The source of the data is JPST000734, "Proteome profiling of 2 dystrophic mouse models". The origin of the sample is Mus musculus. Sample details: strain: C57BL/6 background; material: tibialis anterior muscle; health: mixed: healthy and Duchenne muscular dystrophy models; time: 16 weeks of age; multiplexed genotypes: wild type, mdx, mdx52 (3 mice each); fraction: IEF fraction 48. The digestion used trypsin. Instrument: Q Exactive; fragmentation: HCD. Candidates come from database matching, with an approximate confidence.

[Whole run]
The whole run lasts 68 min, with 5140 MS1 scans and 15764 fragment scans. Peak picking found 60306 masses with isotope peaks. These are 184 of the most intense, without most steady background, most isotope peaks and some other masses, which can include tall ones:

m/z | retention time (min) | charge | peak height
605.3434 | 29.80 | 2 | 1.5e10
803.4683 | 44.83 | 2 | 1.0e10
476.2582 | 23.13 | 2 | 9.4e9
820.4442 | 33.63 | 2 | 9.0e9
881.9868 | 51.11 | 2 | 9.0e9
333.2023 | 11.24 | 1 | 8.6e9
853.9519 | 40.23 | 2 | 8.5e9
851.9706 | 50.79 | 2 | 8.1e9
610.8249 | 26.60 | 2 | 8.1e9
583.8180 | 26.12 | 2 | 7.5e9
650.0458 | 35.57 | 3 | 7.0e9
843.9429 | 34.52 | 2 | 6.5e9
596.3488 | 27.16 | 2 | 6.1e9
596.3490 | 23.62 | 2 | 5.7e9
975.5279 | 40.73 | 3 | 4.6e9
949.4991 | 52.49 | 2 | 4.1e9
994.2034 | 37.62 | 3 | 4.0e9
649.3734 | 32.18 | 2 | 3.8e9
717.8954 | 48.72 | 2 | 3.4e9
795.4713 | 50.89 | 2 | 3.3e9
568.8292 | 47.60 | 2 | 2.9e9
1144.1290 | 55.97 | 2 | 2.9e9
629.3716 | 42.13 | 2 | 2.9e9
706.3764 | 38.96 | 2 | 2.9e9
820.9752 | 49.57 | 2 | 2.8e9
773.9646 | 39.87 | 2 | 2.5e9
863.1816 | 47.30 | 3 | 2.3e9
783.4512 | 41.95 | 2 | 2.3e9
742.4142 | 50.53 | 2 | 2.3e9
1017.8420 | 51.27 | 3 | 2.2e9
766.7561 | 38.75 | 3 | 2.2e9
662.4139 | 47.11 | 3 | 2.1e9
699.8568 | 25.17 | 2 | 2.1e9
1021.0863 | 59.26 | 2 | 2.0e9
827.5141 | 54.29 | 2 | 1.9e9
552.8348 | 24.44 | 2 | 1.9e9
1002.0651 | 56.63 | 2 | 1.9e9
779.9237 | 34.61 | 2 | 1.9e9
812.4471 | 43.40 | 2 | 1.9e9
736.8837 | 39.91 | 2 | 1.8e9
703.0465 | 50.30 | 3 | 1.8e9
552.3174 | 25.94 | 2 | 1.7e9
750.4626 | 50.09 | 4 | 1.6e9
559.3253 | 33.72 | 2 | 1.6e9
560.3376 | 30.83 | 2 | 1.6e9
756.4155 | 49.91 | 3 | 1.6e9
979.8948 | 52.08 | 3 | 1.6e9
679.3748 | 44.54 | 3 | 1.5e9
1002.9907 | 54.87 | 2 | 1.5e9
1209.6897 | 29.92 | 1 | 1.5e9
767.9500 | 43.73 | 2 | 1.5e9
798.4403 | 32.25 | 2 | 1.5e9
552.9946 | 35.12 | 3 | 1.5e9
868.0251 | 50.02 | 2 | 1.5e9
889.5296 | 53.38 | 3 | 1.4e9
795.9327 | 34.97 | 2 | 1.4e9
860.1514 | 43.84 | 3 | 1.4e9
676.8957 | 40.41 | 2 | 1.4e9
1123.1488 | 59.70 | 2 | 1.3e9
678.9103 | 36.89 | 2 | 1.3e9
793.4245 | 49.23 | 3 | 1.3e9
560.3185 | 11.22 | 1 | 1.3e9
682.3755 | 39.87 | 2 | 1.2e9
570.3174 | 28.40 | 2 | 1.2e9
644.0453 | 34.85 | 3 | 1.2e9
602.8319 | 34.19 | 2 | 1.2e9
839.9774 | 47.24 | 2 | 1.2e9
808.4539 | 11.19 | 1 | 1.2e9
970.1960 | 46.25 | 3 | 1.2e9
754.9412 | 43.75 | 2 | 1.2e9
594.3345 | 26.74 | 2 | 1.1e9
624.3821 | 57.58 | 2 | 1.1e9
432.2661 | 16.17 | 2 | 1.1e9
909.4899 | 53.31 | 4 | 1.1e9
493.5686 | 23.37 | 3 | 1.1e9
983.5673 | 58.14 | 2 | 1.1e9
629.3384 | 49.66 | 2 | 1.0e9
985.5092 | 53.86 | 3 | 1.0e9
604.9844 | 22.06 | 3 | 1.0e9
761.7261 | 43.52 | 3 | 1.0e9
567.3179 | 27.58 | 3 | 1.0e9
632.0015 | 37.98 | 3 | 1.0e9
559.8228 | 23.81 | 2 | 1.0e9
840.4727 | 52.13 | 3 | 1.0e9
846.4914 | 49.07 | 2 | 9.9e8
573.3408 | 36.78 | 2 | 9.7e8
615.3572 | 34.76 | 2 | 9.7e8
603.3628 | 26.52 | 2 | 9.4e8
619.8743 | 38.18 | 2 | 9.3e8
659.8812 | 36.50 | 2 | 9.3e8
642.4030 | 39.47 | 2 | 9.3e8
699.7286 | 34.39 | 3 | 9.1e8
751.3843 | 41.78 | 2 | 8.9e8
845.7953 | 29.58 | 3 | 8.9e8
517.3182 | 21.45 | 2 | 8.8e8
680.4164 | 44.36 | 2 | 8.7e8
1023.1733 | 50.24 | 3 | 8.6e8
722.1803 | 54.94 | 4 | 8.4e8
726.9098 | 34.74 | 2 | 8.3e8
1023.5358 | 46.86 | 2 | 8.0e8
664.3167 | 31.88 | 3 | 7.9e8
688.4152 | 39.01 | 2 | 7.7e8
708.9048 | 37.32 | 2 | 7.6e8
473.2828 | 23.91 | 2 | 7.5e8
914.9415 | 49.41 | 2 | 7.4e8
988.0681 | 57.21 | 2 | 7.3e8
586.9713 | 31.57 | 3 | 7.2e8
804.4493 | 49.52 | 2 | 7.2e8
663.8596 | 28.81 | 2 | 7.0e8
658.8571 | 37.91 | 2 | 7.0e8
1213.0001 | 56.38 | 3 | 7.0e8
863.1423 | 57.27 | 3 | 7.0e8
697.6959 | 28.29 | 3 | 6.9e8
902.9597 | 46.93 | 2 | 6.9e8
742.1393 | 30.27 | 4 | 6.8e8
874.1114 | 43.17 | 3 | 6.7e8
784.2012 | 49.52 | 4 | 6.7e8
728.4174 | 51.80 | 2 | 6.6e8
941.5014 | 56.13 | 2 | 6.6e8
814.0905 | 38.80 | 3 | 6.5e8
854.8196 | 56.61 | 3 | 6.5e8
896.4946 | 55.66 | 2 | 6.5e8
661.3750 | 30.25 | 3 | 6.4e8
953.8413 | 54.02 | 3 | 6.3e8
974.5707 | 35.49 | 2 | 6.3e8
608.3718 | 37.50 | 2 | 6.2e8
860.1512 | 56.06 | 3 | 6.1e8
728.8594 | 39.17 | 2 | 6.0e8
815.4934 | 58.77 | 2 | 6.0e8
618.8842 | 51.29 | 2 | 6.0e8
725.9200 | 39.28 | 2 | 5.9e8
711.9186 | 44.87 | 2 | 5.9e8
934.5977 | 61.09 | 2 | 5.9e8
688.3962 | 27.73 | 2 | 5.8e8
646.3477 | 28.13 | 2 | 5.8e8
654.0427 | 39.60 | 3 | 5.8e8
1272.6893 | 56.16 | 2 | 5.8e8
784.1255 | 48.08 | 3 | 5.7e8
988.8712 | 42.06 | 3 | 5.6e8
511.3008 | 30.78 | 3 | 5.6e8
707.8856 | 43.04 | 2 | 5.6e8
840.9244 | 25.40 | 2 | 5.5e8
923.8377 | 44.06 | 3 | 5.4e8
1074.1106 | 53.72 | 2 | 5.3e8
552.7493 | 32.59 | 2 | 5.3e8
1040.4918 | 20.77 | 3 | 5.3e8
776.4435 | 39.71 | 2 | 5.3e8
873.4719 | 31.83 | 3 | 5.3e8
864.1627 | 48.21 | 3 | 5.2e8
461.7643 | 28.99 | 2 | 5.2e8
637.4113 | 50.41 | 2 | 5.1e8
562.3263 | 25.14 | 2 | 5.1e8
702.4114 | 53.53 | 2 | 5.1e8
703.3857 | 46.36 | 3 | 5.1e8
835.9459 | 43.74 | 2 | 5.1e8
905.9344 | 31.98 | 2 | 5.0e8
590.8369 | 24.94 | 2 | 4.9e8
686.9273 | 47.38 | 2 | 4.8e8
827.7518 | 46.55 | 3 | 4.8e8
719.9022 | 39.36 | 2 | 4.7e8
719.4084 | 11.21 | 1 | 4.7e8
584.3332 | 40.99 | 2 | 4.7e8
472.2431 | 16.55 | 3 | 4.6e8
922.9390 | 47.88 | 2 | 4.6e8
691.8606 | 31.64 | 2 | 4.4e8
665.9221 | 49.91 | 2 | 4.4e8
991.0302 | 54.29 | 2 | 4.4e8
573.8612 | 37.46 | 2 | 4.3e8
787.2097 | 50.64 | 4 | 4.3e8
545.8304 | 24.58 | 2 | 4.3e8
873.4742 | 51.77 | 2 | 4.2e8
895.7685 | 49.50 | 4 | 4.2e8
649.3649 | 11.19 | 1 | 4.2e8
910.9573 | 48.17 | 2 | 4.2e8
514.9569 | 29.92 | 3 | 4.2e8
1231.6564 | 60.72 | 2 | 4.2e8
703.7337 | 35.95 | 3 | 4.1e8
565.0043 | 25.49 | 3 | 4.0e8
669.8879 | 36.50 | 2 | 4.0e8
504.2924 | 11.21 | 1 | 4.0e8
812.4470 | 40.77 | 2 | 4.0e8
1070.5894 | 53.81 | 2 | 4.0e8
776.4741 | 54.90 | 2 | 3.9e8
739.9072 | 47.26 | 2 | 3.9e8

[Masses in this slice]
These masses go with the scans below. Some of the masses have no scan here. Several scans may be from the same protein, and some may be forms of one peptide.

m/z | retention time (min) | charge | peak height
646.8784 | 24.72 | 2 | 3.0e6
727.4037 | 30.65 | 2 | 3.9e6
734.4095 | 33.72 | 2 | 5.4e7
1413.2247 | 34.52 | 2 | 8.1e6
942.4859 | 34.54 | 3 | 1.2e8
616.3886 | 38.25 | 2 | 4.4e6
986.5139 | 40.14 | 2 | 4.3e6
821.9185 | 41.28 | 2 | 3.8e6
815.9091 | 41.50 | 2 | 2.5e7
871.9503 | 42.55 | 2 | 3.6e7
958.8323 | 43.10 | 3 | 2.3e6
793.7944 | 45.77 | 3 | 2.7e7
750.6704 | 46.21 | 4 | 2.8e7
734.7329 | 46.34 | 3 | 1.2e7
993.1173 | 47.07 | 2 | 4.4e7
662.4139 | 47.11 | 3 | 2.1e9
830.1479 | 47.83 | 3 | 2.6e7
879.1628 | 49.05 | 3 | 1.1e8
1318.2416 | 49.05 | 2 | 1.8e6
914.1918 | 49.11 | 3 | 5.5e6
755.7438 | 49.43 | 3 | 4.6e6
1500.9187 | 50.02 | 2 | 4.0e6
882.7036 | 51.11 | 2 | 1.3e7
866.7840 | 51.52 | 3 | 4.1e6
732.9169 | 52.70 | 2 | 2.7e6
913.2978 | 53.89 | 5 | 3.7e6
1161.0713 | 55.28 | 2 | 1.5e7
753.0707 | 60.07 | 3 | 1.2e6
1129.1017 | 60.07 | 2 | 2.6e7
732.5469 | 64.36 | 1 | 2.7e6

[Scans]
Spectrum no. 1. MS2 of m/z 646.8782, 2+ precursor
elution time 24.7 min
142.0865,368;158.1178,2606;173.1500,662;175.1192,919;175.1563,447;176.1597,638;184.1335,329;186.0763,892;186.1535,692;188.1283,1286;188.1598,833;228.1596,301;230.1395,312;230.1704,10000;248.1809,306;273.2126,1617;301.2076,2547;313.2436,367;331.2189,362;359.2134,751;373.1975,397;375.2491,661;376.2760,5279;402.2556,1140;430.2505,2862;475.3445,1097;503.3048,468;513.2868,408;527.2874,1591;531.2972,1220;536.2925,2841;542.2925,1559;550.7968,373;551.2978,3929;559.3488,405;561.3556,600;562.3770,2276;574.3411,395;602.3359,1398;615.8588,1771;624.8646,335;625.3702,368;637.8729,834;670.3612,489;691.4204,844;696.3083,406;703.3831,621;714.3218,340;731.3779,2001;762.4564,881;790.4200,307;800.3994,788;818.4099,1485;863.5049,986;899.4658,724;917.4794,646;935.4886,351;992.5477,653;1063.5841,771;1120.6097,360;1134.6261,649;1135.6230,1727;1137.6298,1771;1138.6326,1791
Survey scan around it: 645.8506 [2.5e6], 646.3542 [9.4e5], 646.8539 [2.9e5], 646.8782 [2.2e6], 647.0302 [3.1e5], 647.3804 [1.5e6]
Matches:
* [+229.1629]-AETAESVK[+229.1629] | 0.99
Explained peaks: 230.17 -> whole tag, 273.21 -> a1, 301.21 -> b1, 376.28 -> y1, 402.26 -> a2, 430.25 -> b2, 475.34 -> y2, 503.30 -> a3, 513.29 -> b3-H2O, 531.30 -> b3, 562.38 -> y3, 574.34 -> a4, 602.34 -> b4, 637.87 -> prec-H2O++, 691.42 -> y4, 703.38 -> a5, 731.38 -> b5, 762.46 -> y5, 790.42 -> a6, 800.40 -> b6-H2O, 818.41 -> b6, 863.50 -> y6, 899.47 -> b7-H2O, 917.48 -> b7, 992.55 -> y7

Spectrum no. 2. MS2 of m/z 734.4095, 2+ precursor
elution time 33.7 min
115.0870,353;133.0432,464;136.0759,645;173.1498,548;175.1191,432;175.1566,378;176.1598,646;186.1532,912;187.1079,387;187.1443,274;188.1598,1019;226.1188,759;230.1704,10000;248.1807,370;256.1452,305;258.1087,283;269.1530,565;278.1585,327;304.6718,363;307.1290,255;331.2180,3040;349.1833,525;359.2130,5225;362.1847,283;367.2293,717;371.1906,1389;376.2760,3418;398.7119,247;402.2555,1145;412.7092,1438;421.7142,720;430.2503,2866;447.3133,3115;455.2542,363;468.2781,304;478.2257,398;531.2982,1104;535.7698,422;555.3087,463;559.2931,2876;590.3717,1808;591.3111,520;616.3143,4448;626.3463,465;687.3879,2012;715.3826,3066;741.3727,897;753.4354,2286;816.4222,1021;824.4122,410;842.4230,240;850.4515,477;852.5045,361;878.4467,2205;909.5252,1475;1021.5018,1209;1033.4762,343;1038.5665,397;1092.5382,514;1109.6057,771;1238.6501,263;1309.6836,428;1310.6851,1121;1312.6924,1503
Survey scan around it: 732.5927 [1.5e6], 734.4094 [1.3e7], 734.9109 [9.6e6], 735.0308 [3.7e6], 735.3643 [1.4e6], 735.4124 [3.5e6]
Matches:
* [+229.1629]-EAEGVYE[+14.0157]AK[+229.1629] | 0.90
Explained peaks: 136.08 -> imm Y, 230.17 -> whole tag, 258.11 -> AEG internal, 307.13 -> YE[+14.0157] internal, 331.22 -> a1, 359.21 -> b1, 376.28 -> y1, 402.26 -> a2, 430.25 -> b2, 447.31 -> y2, 531.30 -> a3, 555.31 -> y8++, 559.29 -> b3, 590.37 -> y3, 616.31 -> b4, 687.39 -> a5, 715.38 -> b5, 753.44 -> y4, 850.45 -> a6, 852.50 -> y5, 878.45 -> b6, 909.53 -> y6, 1021.50 -> b7, 1038.57 -> y7, 1092.54 -> b8, 1109.61 -> y8

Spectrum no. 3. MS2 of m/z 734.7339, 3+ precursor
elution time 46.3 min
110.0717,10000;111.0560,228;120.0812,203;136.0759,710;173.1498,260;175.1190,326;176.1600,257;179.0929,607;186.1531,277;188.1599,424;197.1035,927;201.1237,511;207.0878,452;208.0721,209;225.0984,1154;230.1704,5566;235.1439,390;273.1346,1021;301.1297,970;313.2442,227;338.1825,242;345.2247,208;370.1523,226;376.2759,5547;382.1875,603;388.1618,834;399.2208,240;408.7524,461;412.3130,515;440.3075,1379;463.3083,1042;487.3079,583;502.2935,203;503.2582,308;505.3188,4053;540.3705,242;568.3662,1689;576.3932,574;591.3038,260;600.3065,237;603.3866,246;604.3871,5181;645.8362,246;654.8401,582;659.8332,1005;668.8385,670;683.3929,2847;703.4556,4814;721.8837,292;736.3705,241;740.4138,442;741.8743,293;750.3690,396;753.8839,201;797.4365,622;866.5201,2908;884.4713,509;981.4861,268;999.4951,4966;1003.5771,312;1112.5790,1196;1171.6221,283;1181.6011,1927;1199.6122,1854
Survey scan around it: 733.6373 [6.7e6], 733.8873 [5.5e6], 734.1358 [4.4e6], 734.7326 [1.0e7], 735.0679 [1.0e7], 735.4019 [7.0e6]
Matches:
* [+229.1629]-PLQDGGSDISHYVVEK[+229.1629] | 0.99
Explained peaks: 110.07 -> imm H, 136.08 -> imm Y, 197.10 -> SH-CO internal, 201.12 -> IS internal, 207.09 -> SH-H2O internal, 225.10 -> SH internal, 230.17 -> whole tag, 273.13 -> HY-CO internal, 301.13 -> HY internal, 338.18 -> ISH internal, 370.15 -> SHY-H2O internal, 376.28 -> y1, 388.16 -> SHY internal, 412.31 -> a2, 440.31 -> b2, 487.31 -> y2-H2O, 502.29 -> y6++, 505.32 -> y2, 540.37 -> a3, 568.37 -> b3, 604.39 -> y3, 659.83 -> b11-H2O++, 668.84 -> b11++, 683.39 -> b4, 703.46 -> y4, 740.41 -> b5, 750.37 -> b12++, 797.44 -> b6, 866.52 -> y5, 884.47 -> b7, 981.49 -> b8-H2O, 999.50 -> b8, 1003.58 -> y6, 1112.58 -> b9, 1171.62 -> a10, 1181.60 -> b10-H2O, 1199.61 -> b10

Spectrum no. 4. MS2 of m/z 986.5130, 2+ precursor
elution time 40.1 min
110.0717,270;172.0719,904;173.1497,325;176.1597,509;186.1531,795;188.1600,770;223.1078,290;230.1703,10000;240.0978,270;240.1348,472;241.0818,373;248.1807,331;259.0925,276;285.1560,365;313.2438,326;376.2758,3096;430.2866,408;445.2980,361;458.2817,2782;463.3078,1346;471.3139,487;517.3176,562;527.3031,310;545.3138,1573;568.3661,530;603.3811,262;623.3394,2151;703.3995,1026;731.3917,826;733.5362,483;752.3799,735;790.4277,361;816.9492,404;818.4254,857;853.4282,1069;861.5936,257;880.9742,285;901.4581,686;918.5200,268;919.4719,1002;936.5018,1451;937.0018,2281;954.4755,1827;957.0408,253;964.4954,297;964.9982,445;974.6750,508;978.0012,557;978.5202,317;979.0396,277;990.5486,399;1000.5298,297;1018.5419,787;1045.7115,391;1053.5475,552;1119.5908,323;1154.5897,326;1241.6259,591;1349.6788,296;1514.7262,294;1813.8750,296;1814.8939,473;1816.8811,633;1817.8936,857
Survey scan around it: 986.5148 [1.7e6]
Matches:
* [+229.1629]-K[+100.0160]SWSTVTTEC[+57.0215]SK[+229.1629] | 0.90
Explained peaks: 230.17 -> whole tag, 376.28 -> y1, 430.29 -> a1, 445.30 -> y2-H2O, 458.28 -> b1, 463.31 -> y2, 517.32 -> a2, 527.30 -> b2-H2O, 545.31 -> b2, 623.34 -> y3, 703.40 -> a3, 731.39 -> b3, 752.38 -> y4, 790.43 -> a4, 818.43 -> b4, 853.43 -> y5, 901.46 -> b5-H2O, 919.47 -> b5, 954.48 -> y6, 978.00 -> prec-NH3++, 990.55 -> a6, 1000.53 -> b6-H2O, 1018.54 -> b6, 1053.55 -> y7, 1119.59 -> b7, 1154.59 -> y8, 1241.63 -> y9, 1349.68 -> b9, 1514.73 -> y11

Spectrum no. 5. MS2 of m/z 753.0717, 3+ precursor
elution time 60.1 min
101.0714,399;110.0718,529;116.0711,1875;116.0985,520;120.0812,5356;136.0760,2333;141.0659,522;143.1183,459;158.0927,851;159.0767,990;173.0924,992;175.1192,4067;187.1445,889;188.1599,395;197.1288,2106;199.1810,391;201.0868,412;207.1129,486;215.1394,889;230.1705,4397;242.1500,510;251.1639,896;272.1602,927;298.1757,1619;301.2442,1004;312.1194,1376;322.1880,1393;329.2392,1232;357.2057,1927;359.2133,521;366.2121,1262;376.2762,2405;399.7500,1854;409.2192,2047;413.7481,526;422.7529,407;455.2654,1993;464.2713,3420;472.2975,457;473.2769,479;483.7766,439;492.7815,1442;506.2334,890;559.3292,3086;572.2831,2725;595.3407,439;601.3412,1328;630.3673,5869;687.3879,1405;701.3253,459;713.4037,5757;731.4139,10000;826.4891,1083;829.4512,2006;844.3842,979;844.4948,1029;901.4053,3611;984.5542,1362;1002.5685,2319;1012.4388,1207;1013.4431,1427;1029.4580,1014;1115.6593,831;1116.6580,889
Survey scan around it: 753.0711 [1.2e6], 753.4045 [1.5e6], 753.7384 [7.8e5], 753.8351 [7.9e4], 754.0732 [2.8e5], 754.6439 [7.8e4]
Matches:
* [+229.1629]-VTEATITGLIQGE[+14.0157]EYSFR | 0.85
Explained peaks: 101.07 -> imm Q, 120.08 -> imm F, 136.08 -> imm Y, 141.07 -> TG-H2O internal, 158.09 -> y1-NH3, 159.08 -> TG internal, 173.09 -> AT internal, 175.12 -> y1, 187.14 -> TI-CO internal, 197.13 -> TI-H2O internal, 201.09 -> EA internal, 215.14 -> TI internal, 230.17 -> whole tag, 242.15 -> IQ internal, 272.16 -> ITG internal, 301.24 -> a1, 322.19 -> y2, 329.24 -> b1, 409.22 -> y3, 506.23 -> y8-H2O++, 559.33 -> b3, 572.28 -> y4, 630.37 -> b4, 701.33 -> y5, 713.40 -> b5-H2O, 731.41 -> b5, 826.49 -> b6-H2O, 844.38 -> y6, 844.49 -> b6, 901.41 -> y7, 984.55 -> b8-H2O, 1002.57 -> b8, 1012.44 -> y8-NH3, 1013.44 -> y8-NH3 iso1, 1029.46 -> y8, 1115.66 -> b9, 1116.66 -> b9 iso1

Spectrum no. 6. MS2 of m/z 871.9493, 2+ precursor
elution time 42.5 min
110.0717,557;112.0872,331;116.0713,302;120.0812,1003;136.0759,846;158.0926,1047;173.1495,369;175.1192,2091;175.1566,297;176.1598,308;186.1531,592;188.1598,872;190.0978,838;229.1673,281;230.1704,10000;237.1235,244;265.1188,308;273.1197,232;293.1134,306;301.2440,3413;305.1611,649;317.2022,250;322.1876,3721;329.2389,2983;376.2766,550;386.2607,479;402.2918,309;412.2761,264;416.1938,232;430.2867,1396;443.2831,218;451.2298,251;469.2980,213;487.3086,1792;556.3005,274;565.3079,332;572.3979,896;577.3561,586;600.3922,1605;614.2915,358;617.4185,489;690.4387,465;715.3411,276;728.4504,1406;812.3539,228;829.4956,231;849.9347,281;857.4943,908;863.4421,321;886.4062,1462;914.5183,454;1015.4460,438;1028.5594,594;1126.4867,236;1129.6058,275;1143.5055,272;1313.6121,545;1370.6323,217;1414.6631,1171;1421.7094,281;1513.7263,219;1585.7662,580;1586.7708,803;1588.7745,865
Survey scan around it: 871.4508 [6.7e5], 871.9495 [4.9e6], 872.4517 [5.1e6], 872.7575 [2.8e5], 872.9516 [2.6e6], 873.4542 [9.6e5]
Matches:
* [+229.1629]-VTGLQEGNTYEFR | 0.99
Explained peaks: 112.09 -> imm R-NH3, 120.08 -> imm F, 136.08 -> imm Y, 158.09 -> y1-NH3, 175.12 -> y1, 230.17 -> whole tag, 237.12 -> TY-CO internal, 265.12 -> TY internal, 273.12 -> GNT internal, 293.11 -> YE internal, 301.24 -> a1, 305.16 -> y2-NH3, 322.19 -> y2, 329.24 -> b1, 402.29 -> a2, 412.28 -> b2-H2O, 430.29 -> b2, 451.23 -> y3, 469.30 -> b3-H2O, 487.31 -> b3, 572.40 -> a4, 600.39 -> b4, 614.29 -> y4, 715.34 -> y5, 728.45 -> b5, 812.35 -> y6-NH3, 829.50 -> a6, 857.49 -> b6, 863.44 -> prec-NH3++, 886.41 -> y7, 914.52 -> b7, 1015.45 -> y8, 1028.56 -> b8, 1126.49 -> y9-NH3, 1129.61 -> b9, 1143.51 -> y9, 1313.61 -> y11, 1414.66 -> y12, 1421.71 -> b11

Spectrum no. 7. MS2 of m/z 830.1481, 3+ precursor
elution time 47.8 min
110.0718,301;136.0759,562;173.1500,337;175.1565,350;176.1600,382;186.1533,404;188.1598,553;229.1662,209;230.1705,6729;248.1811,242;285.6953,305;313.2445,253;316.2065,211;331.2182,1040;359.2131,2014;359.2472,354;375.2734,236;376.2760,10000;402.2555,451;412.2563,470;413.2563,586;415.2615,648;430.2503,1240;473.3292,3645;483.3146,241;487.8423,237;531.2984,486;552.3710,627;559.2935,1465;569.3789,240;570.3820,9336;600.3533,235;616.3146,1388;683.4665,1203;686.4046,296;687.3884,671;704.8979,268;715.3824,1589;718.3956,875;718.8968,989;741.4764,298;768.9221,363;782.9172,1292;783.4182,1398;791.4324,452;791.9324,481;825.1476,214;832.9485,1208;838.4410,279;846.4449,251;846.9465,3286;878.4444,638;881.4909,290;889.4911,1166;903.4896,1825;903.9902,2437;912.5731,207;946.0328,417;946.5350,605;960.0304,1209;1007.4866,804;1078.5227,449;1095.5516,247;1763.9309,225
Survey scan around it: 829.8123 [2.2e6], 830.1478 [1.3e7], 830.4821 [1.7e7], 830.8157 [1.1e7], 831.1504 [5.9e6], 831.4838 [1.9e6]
Against scan 2, this peptide measures about 1020.62 Da heavier. The peaks in common include scan 2's b1, b2, b3, b4, b5, b6 and y1.
Matches:
* [+229.1629]-EAEGVYEAK[+229.1629]EQLLPPK[+229.1629] | 0.99
Explained peaks: 136.08 -> imm Y, 230.17 -> whole tag, 285.70 -> y3++, 331.22 -> a1, 359.21 -> b1, 359.25 -> y1-NH3, 376.28 -> y1, 402.26 -> a2, 430.25 -> b2, 473.33 -> y2, 531.30 -> a3, 552.37 -> y3-H2O, 559.29 -> b3, 570.38 -> y3, 616.31 -> b4, 683.47 -> y4, 686.40 -> AK[+229.1629]EQ internal, 687.39 -> a5, 715.38 -> b5, 718.40 -> b9++, 718.90 -> b9++ iso1, 741.48 -> y9++, 782.92 -> b10++, 783.42 -> b10++ iso1, 838.44 -> b11-NH3++, 846.95 -> b11++, 878.44 -> b6, 903.49 -> b12++, 903.99 -> b12++ iso1, 960.03 -> b13++, 1007.49 -> b7, 1078.52 -> b8

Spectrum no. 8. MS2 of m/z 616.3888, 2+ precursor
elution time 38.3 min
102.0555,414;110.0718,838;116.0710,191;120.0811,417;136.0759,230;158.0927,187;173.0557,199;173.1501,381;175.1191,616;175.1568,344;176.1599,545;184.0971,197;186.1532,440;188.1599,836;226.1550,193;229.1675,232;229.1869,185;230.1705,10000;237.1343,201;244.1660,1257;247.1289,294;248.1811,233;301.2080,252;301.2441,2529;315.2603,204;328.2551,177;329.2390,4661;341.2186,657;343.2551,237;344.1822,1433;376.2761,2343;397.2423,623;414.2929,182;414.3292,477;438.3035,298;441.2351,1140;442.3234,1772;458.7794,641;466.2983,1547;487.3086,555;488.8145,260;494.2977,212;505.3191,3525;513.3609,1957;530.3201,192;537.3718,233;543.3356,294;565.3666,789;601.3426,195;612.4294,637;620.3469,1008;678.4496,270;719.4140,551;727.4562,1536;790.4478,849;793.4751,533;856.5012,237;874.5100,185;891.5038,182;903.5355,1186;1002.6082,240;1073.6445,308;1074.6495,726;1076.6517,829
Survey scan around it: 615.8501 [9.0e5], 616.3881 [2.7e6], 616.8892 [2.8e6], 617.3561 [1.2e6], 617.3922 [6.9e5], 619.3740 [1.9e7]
Matches:
* [+229.1629]-VIAVN[+0.9840]EK[+229.1629] | 0.99
Explained peaks: 102.06 -> imm E, 230.17 -> whole tag, 301.24 -> a1, 329.24 -> b1, 376.28 -> y1, 414.33 -> a2, 442.32 -> b2, 487.31 -> y2-H2O, 505.32 -> y2, 513.36 -> b3, 612.43 -> b4, 620.35 -> y3, 719.41 -> y4, 727.46 -> b5, 790.45 -> y5, 856.50 -> b6, 903.54 -> y6

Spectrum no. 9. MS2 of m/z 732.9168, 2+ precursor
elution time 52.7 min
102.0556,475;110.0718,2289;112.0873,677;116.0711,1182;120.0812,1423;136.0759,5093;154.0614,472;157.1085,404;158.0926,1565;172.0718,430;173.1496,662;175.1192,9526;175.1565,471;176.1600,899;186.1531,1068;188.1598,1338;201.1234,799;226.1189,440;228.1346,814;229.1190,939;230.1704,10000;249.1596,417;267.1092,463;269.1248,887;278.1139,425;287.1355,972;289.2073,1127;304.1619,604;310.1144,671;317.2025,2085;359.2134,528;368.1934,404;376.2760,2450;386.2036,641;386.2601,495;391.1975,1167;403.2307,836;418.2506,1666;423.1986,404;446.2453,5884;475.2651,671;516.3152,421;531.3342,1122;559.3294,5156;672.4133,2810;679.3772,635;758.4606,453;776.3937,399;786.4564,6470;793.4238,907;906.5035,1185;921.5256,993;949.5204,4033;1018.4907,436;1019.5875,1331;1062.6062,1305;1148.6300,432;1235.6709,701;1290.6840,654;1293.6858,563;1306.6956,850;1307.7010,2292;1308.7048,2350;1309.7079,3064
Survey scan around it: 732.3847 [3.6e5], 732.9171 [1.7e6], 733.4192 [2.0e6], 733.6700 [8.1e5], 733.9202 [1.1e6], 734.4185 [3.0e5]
Matches:
* [+229.1629]-SEIINYIVER | 0.99
Explained peaks: 102.06 -> imm E, 112.09 -> imm R-NH3, 136.08 -> imm Y, 157.11 -> y1-H2O, 158.09 -> y1-NH3, 175.12 -> y1, 201.12 -> VE-CO internal, 228.13 -> IN internal, 229.12 -> VE internal, 230.17 -> whole tag, 278.11 -> NY internal, 287.14 -> y2-NH3, 289.21 -> a1, 304.16 -> y2, 317.20 -> b1, 386.20 -> y3-NH3, 391.20 -> INY internal, 403.23 -> y3, 418.25 -> a2, 446.25 -> b2, 516.32 -> y4, 531.33 -> a3, 559.33 -> b3, 672.41 -> b4, 679.38 -> y5, 758.46 -> a5, 776.39 -> y6-NH3, 786.46 -> b5, 793.42 -> y6, 906.50 -> y7, 921.53 -> a6, 949.52 -> b6, 1019.59 -> y8, 1062.61 -> b7, 1148.63 -> y9

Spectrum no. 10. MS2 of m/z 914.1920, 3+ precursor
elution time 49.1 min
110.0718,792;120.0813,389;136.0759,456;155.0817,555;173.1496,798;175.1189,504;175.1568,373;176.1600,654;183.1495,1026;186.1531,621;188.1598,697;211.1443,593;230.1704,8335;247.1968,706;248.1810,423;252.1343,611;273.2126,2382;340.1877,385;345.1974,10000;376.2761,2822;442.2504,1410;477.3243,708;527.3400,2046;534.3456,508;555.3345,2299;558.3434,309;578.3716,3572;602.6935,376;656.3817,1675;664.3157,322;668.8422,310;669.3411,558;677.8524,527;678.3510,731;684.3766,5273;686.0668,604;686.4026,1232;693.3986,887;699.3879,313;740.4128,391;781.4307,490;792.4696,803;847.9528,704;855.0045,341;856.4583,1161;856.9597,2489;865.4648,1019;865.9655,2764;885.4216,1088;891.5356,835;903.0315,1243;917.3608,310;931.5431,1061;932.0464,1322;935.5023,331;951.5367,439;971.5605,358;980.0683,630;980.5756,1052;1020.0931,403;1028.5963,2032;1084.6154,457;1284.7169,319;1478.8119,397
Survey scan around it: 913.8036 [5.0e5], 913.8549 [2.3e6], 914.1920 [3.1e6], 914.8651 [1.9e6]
Matches:
* [+229.1629]-DPIEPPGPPTNFK[+229.1629]VVDTTK[+229.1629] at M+1 | 0.99
Explained peaks: 120.08 -> imm F, 155.08 -> PG internal, 183.15 -> PI-CO internal, 211.14 -> PI internal, 230.17 -> whole tag, 252.13 -> PPG internal, 340.19 -> PIE internal, 345.20 -> b1, 376.28 -> y1, 442.25 -> b2, 477.32 -> y2, 527.34 -> a3, 555.33 -> b3, 578.37 -> y3, 656.38 -> a4, 684.38 -> b4, 693.40 -> y4, 781.43 -> b5, 792.47 -> y5, 891.54 -> y6, 903.03 -> y12++, 931.54 -> y13++, 932.05 -> y13++ iso1, 935.50 -> b7, 971.56 -> y14-NH3++, 980.07 -> y14++, 980.58 -> y14++ iso1, 1028.60 -> y15++

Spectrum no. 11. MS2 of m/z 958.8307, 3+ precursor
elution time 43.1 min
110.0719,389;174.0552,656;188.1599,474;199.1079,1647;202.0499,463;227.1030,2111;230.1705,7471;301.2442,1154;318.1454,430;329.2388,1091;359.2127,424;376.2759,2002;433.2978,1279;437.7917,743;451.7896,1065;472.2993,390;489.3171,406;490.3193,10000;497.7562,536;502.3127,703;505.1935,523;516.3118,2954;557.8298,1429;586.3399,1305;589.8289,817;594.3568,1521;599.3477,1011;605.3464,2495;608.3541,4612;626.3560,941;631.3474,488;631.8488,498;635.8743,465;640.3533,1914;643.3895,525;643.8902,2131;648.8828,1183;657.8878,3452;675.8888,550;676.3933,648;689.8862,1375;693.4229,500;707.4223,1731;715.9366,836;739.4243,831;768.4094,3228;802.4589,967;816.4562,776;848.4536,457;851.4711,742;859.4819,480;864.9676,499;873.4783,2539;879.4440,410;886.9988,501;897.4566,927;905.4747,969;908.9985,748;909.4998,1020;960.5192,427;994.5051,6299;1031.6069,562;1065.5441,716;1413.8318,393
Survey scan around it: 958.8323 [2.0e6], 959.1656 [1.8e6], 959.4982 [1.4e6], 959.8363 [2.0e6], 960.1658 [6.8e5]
Matches:
* [+229.1629]-VSK[+229.1629]EEM[+15.9949]TVVW[+31.9898]NAPEYDGGK[+229.1629] | 0.90
Explained peaks: 199.11 -> PE-CO internal, 227.10 -> PE internal, 230.17 -> whole tag, 301.24 -> a1, 318.15 -> VW[+31.9898] internal, 329.24 -> b1, 376.28 -> y1, 433.30 -> y2, 451.79 -> b4++, 490.32 -> y3, 497.76 -> y7++, 505.19 -> PEYD internal, 516.31 -> b5++, 589.83 -> b6++, 605.35 -> y4, 631.35 -> b7-H2O++, 631.85 -> b7-H2O++ iso1, 640.35 -> b7++, 689.89 -> b8++, 739.42 -> b9++, 768.41 -> y5, 848.45 -> b10++, 879.44 -> y6-H2O, 897.46 -> y6, 905.47 -> b11++, 994.51 -> y7, 1031.61 -> b5, 1065.54 -> y8, 1413.83 -> b9-CH4SO

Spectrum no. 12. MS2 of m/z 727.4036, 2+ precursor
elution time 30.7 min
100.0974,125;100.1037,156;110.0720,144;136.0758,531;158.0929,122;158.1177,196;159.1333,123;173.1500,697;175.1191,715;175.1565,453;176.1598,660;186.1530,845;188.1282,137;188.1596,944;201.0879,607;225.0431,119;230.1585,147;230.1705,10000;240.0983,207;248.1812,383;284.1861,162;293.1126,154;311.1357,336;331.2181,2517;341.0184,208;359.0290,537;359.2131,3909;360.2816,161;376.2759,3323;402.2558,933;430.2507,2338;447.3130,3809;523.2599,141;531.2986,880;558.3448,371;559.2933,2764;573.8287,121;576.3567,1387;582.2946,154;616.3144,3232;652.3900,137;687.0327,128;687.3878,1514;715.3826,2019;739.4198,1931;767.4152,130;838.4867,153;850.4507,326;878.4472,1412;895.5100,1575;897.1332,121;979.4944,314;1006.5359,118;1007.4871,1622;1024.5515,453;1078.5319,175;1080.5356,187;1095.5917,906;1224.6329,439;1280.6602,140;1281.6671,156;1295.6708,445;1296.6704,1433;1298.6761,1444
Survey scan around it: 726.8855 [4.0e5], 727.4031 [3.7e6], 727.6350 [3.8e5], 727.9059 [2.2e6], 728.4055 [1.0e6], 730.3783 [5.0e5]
Compared with scan 2, the neutral mass is about 14.01 Da lighter. The peaks in common include that scan's b1, b2, b3, b4, b5, b6, y1 and y2. Shifted by that mass: scan 2's b7 to 1007.49, b8 to 1078.53, y3 to 576.36, y4 to 739.42, y5 to 838.49.
Matches:
* [+229.1629]-EAEGVYEAK[+229.1629] | 0.99
Explained peaks: 136.08 -> imm Y, 201.09 -> AE internal, 230.17 -> whole tag, 293.11 -> YE internal, 331.22 -> a1, 359.21 -> b1, 376.28 -> y1, 402.26 -> a2, 430.25 -> b2, 447.31 -> y2, 531.30 -> a3, 558.34 -> y3-H2O, 559.29 -> b3, 576.36 -> y3, 616.31 -> b4, 687.39 -> a5, 715.38 -> b5, 739.42 -> y4, 838.49 -> y5, 850.45 -> a6, 878.45 -> b6, 895.51 -> y6, 979.49 -> a7, 1006.54 -> y7-H2O, 1007.49 -> b7, 1024.55 -> y7, 1078.53 -> b8, 1095.59 -> y8

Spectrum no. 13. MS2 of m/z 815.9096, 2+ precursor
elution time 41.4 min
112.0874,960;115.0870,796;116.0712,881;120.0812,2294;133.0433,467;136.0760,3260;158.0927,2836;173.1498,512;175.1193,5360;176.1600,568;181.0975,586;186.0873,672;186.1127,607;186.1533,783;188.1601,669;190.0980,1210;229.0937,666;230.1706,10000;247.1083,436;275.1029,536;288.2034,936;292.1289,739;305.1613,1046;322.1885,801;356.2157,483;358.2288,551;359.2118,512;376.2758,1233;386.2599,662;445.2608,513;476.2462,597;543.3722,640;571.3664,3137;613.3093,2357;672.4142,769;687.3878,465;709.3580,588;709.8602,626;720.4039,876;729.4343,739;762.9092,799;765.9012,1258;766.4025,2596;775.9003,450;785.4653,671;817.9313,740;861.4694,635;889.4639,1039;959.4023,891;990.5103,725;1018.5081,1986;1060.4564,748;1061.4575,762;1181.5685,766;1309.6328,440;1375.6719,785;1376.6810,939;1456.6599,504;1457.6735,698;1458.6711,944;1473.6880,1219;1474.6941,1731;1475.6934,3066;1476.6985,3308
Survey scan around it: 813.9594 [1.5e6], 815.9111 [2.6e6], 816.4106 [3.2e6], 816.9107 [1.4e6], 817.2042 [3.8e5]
Matches:
* [+229.1629]-LK[+100.0160]TGC[+57.0215]EYQFR | 0.90
Explained peaks: 112.09 -> imm R-NH3, 120.08 -> imm F, 133.04 -> imm C(cam), 136.08 -> imm Y, 158.09 -> y1-NH3, 175.12 -> y1, 230.17 -> whole tag, 305.16 -> y2-NH3, 322.19 -> y2, 543.37 -> a2, 571.37 -> b2, 613.31 -> y4, 672.41 -> b3, 729.43 -> b4, 861.47 -> a5, 889.46 -> b5, 959.40 -> y7, 990.51 -> a6, 1018.51 -> b6, 1060.46 -> y8, 1061.46 -> y8 iso1, 1181.57 -> b7, 1309.63 -> b8

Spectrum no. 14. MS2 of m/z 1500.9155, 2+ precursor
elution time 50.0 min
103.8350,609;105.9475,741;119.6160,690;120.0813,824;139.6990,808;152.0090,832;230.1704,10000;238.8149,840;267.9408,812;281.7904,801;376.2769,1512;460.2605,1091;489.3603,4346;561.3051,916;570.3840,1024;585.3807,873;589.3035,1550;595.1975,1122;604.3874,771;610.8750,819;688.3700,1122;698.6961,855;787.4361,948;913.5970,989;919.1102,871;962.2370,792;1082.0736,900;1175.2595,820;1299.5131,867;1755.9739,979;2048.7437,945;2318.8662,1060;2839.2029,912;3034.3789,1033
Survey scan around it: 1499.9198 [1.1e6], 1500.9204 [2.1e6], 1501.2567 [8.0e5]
Matches:
* [+229.1629]-TEEVVVK[+229.1629]EDLQK[+229.1629]PVLDLK[+229.1629] at M+2 | 0.85
* [+229.1629]-TEEVVVK[+229.1629]EDLQ[+0.9840]K[+229.1629]PVLDLK[+229.1629] at M+1 | 0.05
Deamidation and a 13C precursor both add about 1 Da.
Explained peaks for the first candidate: 230.17 -> whole tag, 376.28 -> y1, 460.26 -> b2, 489.36 -> y2, 561.31 -> a3, 589.30 -> b3, 604.39 -> y3, 688.37 -> b4, 787.44 -> b5, 913.60 -> y6

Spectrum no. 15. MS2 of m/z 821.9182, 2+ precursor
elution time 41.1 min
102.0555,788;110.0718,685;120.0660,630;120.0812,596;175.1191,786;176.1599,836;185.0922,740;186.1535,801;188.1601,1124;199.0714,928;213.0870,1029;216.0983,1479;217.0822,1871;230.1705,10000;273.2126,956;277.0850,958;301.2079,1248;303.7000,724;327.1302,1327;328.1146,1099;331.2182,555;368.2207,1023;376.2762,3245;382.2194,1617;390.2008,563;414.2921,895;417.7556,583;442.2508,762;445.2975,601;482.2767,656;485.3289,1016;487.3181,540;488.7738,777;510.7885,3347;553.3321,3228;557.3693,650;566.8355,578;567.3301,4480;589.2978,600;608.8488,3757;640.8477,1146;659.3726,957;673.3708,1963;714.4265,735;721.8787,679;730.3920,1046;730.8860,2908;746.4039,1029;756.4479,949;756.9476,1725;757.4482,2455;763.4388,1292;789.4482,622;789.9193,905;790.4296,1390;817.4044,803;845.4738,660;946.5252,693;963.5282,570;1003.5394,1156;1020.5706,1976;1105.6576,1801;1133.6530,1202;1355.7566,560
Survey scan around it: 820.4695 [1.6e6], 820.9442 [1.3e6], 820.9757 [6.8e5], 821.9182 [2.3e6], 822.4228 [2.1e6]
Matches:
* [+229.1629]-TRFEVTGLM[+15.9949]ENT | 0.99
Explained peaks: 102.06 -> y1-H2O, 120.07 -> y1, 120.08 -> imm F, 216.10 -> y2-H2O, 217.08 -> y2-NH3, 230.17 -> whole tag, 331.22 -> b1, 482.28 -> b6++, 487.32 -> b2, 510.79 -> b7++, 567.33 -> b8++, 640.85 -> b9++, 746.40 -> b4-NH3, 789.92 -> prec-CH4SO++, 845.47 -> b5-NH3, 946.53 -> b6-NH3, 1003.54 -> b7-NH3, 1020.57 -> b7, 1105.66 -> a8, 1133.65 -> b8

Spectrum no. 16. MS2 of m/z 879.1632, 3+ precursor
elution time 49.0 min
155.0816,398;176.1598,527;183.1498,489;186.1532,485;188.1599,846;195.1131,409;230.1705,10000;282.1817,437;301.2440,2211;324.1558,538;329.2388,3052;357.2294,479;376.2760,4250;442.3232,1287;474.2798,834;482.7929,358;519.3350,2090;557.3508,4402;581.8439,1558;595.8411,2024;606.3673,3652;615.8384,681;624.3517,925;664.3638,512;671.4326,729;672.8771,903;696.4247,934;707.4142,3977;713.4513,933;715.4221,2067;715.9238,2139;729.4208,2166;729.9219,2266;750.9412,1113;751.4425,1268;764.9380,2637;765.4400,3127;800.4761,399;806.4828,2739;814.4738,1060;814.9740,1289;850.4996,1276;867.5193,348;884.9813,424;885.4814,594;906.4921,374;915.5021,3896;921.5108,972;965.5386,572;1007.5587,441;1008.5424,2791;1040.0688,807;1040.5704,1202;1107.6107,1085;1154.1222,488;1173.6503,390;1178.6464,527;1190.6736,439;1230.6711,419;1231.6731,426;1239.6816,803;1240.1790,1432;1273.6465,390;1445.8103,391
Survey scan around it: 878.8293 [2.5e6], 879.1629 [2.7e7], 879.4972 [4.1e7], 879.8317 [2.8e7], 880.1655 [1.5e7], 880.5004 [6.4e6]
Matches:
* [+229.1629]-VLDRPGPPEGPLAVSDVTSE[+14.0157]K[+229.1629] | 0.90
Explained peaks: 155.08 -> PG internal, 195.11 -> PP internal, 230.17 -> whole tag, 282.18 -> PLA internal, 301.24 -> a1, 324.16 -> PPE internal, 329.24 -> b1, 357.23 -> b4++, 376.28 -> y1, 442.32 -> b2, 474.28 -> b7-NH3++, 482.79 -> b7++, 519.34 -> y2, 557.35 -> b3, 595.84 -> b9++, 606.37 -> y3, 615.84 -> b10-NH3++, 624.35 -> b10++, 664.36 -> b11-NH3++, 672.88 -> b11++, 696.42 -> b4-NH3, 707.41 -> y4, 713.45 -> b4, 729.42 -> b12++, 729.92 -> b12++ iso1, 764.94 -> b13++, 765.44 -> b13++ iso1, 806.48 -> y5, 814.47 -> b14++, 814.97 -> b14++ iso1, 850.50 -> b6-NH3, 867.52 -> b6, 884.98 -> y15++, 885.48 -> y15++ iso1, 906.49 -> b16-H2O++, 915.50 -> b16++, 921.51 -> y6, 1008.54 -> y7, 1040.07 -> y18++, 1040.57 -> y18++ iso1, 1107.61 -> y8, 1154.12 -> y20++, 1173.65 -> b9-NH3, 1178.65 -> y9, 1190.67 -> b9, 1230.67 -> b10-NH3, 1231.67 -> b10-NH3 iso1, 1445.81 -> y12

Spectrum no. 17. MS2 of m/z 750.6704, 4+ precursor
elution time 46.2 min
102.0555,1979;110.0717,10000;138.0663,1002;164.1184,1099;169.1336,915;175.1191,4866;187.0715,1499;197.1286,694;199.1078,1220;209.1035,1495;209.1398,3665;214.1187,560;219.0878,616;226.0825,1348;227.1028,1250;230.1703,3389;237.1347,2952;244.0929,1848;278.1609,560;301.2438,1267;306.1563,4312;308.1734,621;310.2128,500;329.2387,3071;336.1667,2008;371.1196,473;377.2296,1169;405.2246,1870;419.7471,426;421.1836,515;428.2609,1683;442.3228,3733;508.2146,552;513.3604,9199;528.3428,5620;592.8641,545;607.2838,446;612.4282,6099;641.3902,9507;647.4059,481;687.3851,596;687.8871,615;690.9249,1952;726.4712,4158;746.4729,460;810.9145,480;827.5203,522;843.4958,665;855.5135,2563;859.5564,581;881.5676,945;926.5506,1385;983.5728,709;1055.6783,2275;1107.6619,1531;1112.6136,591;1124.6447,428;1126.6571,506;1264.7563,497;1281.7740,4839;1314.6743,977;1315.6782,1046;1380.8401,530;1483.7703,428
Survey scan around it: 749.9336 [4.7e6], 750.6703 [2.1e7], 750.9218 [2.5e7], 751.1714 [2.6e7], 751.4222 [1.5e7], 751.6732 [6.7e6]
Matches:
* [+229.1629]-VLAVNEAGESDPAHVPEPVLVK[+229.1629]DR | 0.99
Explained peaks: 102.06 -> imm E, 110.07 -> imm H, 169.13 -> VP-CO internal, 175.12 -> y1, 187.07 -> GE internal, 197.13 -> VP internal, 199.11 -> PE-CO internal, 209.10 -> AH internal, 209.14 -> HV-CO internal, 214.12 -> VN internal, 226.08 -> NE-H2O internal, 227.10 -> PE internal, 230.17 -> whole tag, 237.13 -> HV internal, 244.09 -> NE internal, 301.24 -> a1, 306.16 -> PAH internal, 308.17 -> AHV internal, 310.21 -> PVL internal, 329.24 -> b1, 405.22 -> PAHV internal, 421.18 -> DPAH internal, 442.32 -> b2, 513.36 -> b3, 528.34 -> y7++, 592.86 -> y8++, 612.43 -> b4, 641.39 -> y9++, 647.41 -> y3, 690.92 -> y10++, 726.47 -> b5, 746.47 -> y4, 827.52 -> a6, 843.50 -> y13++, 855.51 -> b6, 859.56 -> y5, 881.57 -> PVLVK[+229.1629]D internal, 926.55 -> b7, 983.57 -> b8, 1055.68 -> y7, 1112.61 -> b9, 1264.76 -> y9-NH3, 1281.77 -> y9, 1314.67 -> b11, 1315.68 -> b11 iso1, 1380.84 -> y10

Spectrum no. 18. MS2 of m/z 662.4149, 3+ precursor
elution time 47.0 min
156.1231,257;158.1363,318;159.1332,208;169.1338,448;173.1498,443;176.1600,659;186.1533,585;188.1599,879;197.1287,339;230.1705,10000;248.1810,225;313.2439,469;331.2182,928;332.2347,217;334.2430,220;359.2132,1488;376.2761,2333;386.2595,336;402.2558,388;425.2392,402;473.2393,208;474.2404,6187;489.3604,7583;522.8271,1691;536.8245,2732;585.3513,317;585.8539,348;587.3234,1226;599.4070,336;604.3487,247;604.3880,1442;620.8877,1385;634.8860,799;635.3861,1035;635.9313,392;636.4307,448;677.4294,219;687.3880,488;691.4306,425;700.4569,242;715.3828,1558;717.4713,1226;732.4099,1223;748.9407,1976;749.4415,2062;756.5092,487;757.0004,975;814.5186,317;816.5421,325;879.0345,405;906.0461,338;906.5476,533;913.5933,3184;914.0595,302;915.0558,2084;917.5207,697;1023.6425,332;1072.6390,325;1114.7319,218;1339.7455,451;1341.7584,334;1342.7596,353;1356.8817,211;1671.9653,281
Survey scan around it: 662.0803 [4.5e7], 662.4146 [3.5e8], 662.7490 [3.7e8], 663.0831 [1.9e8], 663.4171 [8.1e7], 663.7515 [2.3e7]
Matches:
* [+229.1629]-EDLQK[+229.1629]PVLDLK[+229.1629] | 0.99
Explained peaks: 169.13 -> PV-CO internal, 197.13 -> PV internal, 230.17 -> whole tag, 331.22 -> a1, 359.21 -> b1, 376.28 -> y1, 425.24 -> PVLD internal, 474.24 -> b2, 489.36 -> y2, 536.82 -> b5++, 585.35 -> b6++, 585.85 -> b6++ iso1, 587.32 -> b3, 599.41 -> LQK[+229.1629] internal, 604.39 -> y3, 634.89 -> b7++, 635.39 -> b7++ iso1, 635.93 -> y7++, 636.43 -> y7++ iso1, 687.39 -> a4, 691.43 -> b8++, 715.38 -> b4, 717.47 -> y4, 748.94 -> b9++, 749.44 -> b9++ iso1, 816.54 -> y5, 913.59 -> y6, 1072.64 -> b5

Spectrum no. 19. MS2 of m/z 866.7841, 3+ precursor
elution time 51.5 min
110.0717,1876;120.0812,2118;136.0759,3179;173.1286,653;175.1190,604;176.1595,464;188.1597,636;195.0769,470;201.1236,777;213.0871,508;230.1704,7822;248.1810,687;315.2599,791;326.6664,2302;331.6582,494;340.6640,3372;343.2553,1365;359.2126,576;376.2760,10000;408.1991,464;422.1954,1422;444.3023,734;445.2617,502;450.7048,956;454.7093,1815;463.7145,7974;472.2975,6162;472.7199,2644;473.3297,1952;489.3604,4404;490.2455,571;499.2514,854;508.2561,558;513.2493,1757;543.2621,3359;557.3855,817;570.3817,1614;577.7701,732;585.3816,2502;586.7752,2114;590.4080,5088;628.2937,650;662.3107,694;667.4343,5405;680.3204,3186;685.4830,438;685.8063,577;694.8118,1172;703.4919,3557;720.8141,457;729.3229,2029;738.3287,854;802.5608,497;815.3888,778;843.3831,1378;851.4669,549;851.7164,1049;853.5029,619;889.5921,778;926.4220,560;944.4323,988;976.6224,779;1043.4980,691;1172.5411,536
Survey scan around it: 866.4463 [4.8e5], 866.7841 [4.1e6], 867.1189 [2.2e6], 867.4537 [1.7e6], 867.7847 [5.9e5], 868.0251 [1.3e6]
Matches:
* [+229.1629]-TD[-18.0106]DHYTVETDSFSSVLTIK[+229.1629] | 0.40
* [+229.1629]-TDD[-18.0106]HYTVETDSFSSVLTIK[+229.1629] | 0.40
* [+229.1629]-T[-18.0106]DDHYTVETDSFSSVLTIK[+229.1629] | 0.05
Positional isomers that this scan does not fully resolve.
Explained peaks for the first candidate: 110.07 -> imm H, 120.08 -> imm F, 136.08 -> imm Y, 173.13 -> TV-CO internal, 201.12 -> TV internal, 230.17 -> whole tag, 331.66 -> b4-H2O++, 340.66 -> b4++, 376.28 -> y1, 422.20 -> b5++, 463.71 -> b6-H2O++, 472.72 -> b6++, 489.36 -> y2, 513.25 -> b7-H2O++, 543.26 -> b3, 577.77 -> b8-H2O++, 586.78 -> b8++, 590.41 -> y3, 628.29 -> b9-H2O++, 662.31 -> b4-H2O, 680.32 -> b4, 685.48 -> y4-H2O, 685.81 -> b10-H2O++, 694.81 -> b10++, 703.49 -> y4, 729.32 -> b11-H2O++, 738.33 -> b11++, 802.56 -> y5, 815.39 -> a5, 843.38 -> b5, 889.59 -> y6, 926.42 -> b6-H2O, 944.43 -> b6, 976.62 -> y7, 1043.50 -> b7, 1172.54 -> b8

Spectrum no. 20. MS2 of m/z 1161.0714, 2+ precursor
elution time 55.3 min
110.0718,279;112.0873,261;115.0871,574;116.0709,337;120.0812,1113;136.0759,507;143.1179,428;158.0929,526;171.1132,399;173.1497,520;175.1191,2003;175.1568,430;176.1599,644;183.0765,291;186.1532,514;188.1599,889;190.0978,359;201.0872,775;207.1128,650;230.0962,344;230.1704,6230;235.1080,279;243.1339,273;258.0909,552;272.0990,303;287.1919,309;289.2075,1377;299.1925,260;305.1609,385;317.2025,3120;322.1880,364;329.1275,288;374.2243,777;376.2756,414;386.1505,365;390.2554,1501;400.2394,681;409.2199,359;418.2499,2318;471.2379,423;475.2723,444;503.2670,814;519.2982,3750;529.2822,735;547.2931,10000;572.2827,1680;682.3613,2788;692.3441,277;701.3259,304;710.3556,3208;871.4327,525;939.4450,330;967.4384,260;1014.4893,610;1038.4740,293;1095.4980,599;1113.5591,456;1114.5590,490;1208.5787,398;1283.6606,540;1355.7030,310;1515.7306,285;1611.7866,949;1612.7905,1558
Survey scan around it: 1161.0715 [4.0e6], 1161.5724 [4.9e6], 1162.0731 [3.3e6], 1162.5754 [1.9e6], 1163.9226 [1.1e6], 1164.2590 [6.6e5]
Matches:
* [+229.1629]-STEYPC[+57.0215]AGLVE[+14.0157]GLEYSFR | 0.90
Explained peaks: 112.09 -> imm R-NH3, 120.08 -> imm F, 136.08 -> imm Y, 143.12 -> GL-CO internal, 158.09 -> y1-NH3, 171.11 -> GL internal, 175.12 -> y1, 183.08 -> E[+14.0157]G-H2O internal, 201.09 -> E[+14.0157]G internal, 207.11 -> SF-CO internal, 230.10 -> PC[+57.0215]-CO internal, 230.17 -> whole tag, 235.11 -> SF internal, 243.13 -> VE[+14.0157] internal, 258.09 -> PC[+57.0215] internal, 289.21 -> a1, 305.16 -> y2-NH3, 317.20 -> b1, 322.19 -> y2, 329.13 -> PC[+57.0215]A internal, 386.15 -> PC[+57.0215]AG internal, 390.26 -> a2, 400.24 -> b2-H2O, 409.22 -> y3, 418.25 -> b2, 519.30 -> a3, 529.28 -> b3-H2O, 547.29 -> b3, 572.28 -> y4, 682.36 -> a4, 692.34 -> b4-H2O, 701.33 -> y5, 710.36 -> b4, 871.43 -> y7, 939.45 -> a6, 967.44 -> b6, 1014.49 -> y8, 1038.47 -> b7, 1095.50 -> b8, 1113.56 -> y9, 1114.56 -> y9 iso1, 1208.58 -> b9, 1283.66 -> y11, 1611.79 -> y14, 1612.79 -> y14 iso1

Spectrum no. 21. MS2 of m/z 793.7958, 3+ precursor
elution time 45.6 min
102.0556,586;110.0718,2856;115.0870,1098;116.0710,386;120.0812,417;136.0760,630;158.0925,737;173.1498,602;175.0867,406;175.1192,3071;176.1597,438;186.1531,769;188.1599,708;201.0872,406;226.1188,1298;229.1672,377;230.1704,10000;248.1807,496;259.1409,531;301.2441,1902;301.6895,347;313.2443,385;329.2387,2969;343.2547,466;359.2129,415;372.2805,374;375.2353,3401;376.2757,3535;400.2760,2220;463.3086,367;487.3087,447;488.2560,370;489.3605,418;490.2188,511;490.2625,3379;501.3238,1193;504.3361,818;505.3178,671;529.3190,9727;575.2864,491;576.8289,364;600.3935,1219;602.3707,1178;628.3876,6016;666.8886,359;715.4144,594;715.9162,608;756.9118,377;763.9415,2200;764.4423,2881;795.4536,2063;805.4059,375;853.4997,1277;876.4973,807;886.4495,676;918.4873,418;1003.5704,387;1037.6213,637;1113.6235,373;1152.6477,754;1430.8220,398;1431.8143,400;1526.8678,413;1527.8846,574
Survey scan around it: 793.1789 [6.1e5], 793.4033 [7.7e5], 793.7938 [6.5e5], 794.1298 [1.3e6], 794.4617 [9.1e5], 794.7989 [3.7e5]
Matches:
* [+229.1629]-VAEVPQPPGK[+229.1629]ITVDDVTR | 0.99
Explained peaks: 102.06 -> imm E, 158.09 -> y1-NH3, 175.12 -> y1, 201.09 -> AE internal, 226.12 -> PQ internal, 230.17 -> whole tag, 259.14 -> y2-NH3, 301.24 -> a1, 329.24 -> b1, 372.28 -> a2, 375.24 -> y3, 400.28 -> b2, 490.26 -> y4, 501.32 -> a3, 529.32 -> b3, 600.39 -> a4, 628.39 -> b4, 666.89 -> y10++, 715.41 -> y11++, 715.92 -> y11++ iso1, 763.94 -> y12++, 764.44 -> y12++ iso1, 805.41 -> y7, 853.50 -> b6, 876.50 -> y14++, 918.49 -> y8, 1526.87 -> y12

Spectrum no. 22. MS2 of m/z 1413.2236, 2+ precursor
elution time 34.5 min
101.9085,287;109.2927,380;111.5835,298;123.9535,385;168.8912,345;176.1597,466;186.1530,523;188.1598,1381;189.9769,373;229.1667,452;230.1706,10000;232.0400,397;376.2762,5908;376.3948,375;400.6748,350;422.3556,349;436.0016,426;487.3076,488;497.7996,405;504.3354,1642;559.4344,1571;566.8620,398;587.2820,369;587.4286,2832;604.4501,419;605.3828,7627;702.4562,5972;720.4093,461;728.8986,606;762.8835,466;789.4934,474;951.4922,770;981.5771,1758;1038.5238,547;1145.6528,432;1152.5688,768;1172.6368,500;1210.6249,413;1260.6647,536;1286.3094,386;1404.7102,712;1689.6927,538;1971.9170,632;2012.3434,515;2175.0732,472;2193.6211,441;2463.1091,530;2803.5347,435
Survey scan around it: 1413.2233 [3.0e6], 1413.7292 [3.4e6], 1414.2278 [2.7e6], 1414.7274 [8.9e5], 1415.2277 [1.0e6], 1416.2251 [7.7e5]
Matches:
* [+229.1629]-K[+229.1629]DSGYYSLTAENSSGSDTQK[+229.1629] | 0.99
Explained peaks: 230.17 -> whole tag, 376.28 -> y1, 487.31 -> y2-NH3, 504.34 -> y2, 559.43 -> a1, 587.43 -> b1, 605.38 -> y3, 702.46 -> b2, 720.41 -> y4, 789.49 -> b3, 951.49 -> y7, 1038.52 -> y8, 1152.57 -> y9, 1172.64 -> b6, 1404.71 -> prec-NH3++

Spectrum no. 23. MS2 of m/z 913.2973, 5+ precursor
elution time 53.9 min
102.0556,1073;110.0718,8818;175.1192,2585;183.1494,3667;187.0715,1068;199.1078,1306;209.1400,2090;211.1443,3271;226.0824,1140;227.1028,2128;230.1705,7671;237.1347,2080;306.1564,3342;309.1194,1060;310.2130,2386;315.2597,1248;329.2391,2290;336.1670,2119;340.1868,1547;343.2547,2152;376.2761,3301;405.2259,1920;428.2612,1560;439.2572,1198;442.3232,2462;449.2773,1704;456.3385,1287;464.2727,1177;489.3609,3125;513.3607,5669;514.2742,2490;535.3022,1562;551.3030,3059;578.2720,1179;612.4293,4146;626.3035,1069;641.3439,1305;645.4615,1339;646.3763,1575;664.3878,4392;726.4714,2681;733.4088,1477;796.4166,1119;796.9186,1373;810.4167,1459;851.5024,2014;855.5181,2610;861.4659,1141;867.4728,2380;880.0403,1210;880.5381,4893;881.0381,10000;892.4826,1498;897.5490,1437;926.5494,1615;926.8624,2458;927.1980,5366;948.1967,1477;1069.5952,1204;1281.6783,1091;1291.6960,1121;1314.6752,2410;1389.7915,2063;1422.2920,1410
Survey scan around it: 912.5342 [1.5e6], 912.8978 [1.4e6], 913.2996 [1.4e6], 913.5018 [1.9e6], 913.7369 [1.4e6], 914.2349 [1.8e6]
Compared with scan 17, the neutral mass is about 1562.80 Da heavier. Shared peaks include that scan's b2, b3, b4, b5, b6, b7, b11 and y1.
Matches:
* [+229.1629]-VLAVNEAGESDPAHVPEPVLVK[+229.1629]DRLEPPELILDANMAR | 0.90
Explained peaks: 102.06 -> imm E, 110.07 -> imm H, 175.12 -> y1, 230.17 -> whole tag, 306.16 -> PAH internal, 310.21 -> PVL internal, 329.24 -> b1, 340.19 -> LEP internal, 405.23 -> PAHV internal, 439.26 -> EPVL internal, 442.32 -> b2, 513.36 -> b3, 612.43 -> b4, 726.47 -> b5, 810.42 -> b14++, 855.52 -> b6, 926.55 -> b7, 1314.68 -> b11

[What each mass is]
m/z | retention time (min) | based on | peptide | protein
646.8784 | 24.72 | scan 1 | [+229.1629]-AETAESVK[+229.1629] | Ttn
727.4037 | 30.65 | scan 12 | [+229.1629]-EAEGVYEAK[+229.1629] | Ttn
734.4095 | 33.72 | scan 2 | [+229.1629]-EAEGVYE[+14.0157]AK[+229.1629] | Ttn
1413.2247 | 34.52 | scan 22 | [+229.1629]-K[+229.1629]DSGYYSLTAENSSGSDTQK[+229.1629] | Ttn
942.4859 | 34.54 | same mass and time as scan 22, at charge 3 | [+229.1629]-K[+229.1629]DSGYYSLTAENSSGSDTQK[+229.1629] | Ttn
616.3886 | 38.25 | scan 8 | [+229.1629]-VIAVN[+0.9840]EK[+229.1629] | Ttn
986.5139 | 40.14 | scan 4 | [+229.1629]-K[+100.0160]SWSTVTTEC[+57.0215]SK[+229.1629] | Ttn
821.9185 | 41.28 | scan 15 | [+229.1629]-TRFEVTGLM[+15.9949]ENT | Ttn
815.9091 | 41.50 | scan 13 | [+229.1629]-LK[+100.0160]TGC[+57.0215]EYQFR | Ttn
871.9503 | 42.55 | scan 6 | [+229.1629]-VTGLQEGNTYEFR | Ttn
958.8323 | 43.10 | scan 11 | [+229.1629]-VSK[+229.1629]EEM[+15.9949]TVVW[+31.9898]NAPEYDGGK[+229.1629] | Ttn
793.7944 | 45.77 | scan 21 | [+229.1629]-VAEVPQPPGK[+229.1629]ITVDDVTR | Ttn
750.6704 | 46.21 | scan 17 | [+229.1629]-VLAVNEAGESDPAHVPEPVLVK[+229.1629]DR | Ttn
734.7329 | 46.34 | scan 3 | [+229.1629]-PLQDGGSDISHYVVEK[+229.1629] | Ttn
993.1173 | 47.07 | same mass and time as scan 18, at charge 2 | [+229.1629]-EDLQK[+229.1629]PVLDLK[+229.1629] | Ttn
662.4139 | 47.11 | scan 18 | [+229.1629]-EDLQK[+229.1629]PVLDLK[+229.1629] | Ttn
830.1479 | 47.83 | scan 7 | [+229.1629]-EAEGVYEAK[+229.1629]EQLLPPK[+229.1629] | Ttn
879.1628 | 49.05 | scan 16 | [+229.1629]-VLDRPGPPEGPLAVSDVTSE[+14.0157]K[+229.1629] | Ttn
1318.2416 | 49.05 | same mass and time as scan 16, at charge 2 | [+229.1629]-VLDRPGPPEGPLAVSDVTSE[+14.0157]K[+229.1629] | Ttn
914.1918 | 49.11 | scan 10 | [+229.1629]-DPIEPPGPPTNFK[+229.1629]VVDTTK[+229.1629] at M+1 | Ttn
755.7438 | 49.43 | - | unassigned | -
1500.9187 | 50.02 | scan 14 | [+229.1629]-TEEVVVK[+229.1629]EDLQK[+229.1629]PVLDLK[+229.1629] at M+2 | Ttn
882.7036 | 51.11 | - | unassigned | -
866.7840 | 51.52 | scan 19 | [+229.1629]-TD[-18.0106]DHYTVETDSFSSVLTIK[+229.1629] (site uncertain) | Ttn
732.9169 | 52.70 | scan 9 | [+229.1629]-SEIINYIVER | Ttn
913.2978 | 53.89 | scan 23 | [+229.1629]-VLAVNEAGESDPAHVPEPVLVK[+229.1629]DRLEPPELILDANMAR | Ttn
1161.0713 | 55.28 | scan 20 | [+229.1629]-STEYPC[+57.0215]AGLVE[+14.0157]GLEYSFR | Ttn
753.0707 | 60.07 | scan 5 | [+229.1629]-VTEATITGLIQGE[+14.0157]EYSFR | Ttn
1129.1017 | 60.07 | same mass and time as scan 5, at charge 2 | [+229.1629]-VTEATITGLIQGE[+14.0157]EYSFR | Ttn
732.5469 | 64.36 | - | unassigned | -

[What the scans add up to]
- Scans 1, 2, 3, 4, 5, 6, 7, 8, 9, 10, 11, 12, 13, 14, 15, 16, 17, 18, 19, 20, 21, 22 and 23: 22 peptides of Titin (Ttn, A2ASS6). These scans cover residues 18978-19015, 19342-19360, 19978-19995, 20196-20214, 20281-20299, 20675-20690, 20753-20772, 20937-20954, 21436-21447, 21620-21631, 22422-22434, 23340-23360, 23473-23482, 23826-23833, 23892-23909, 24094-24103, 24916-24933, 24992-24998 and 25532-25547 of its 35213 residues.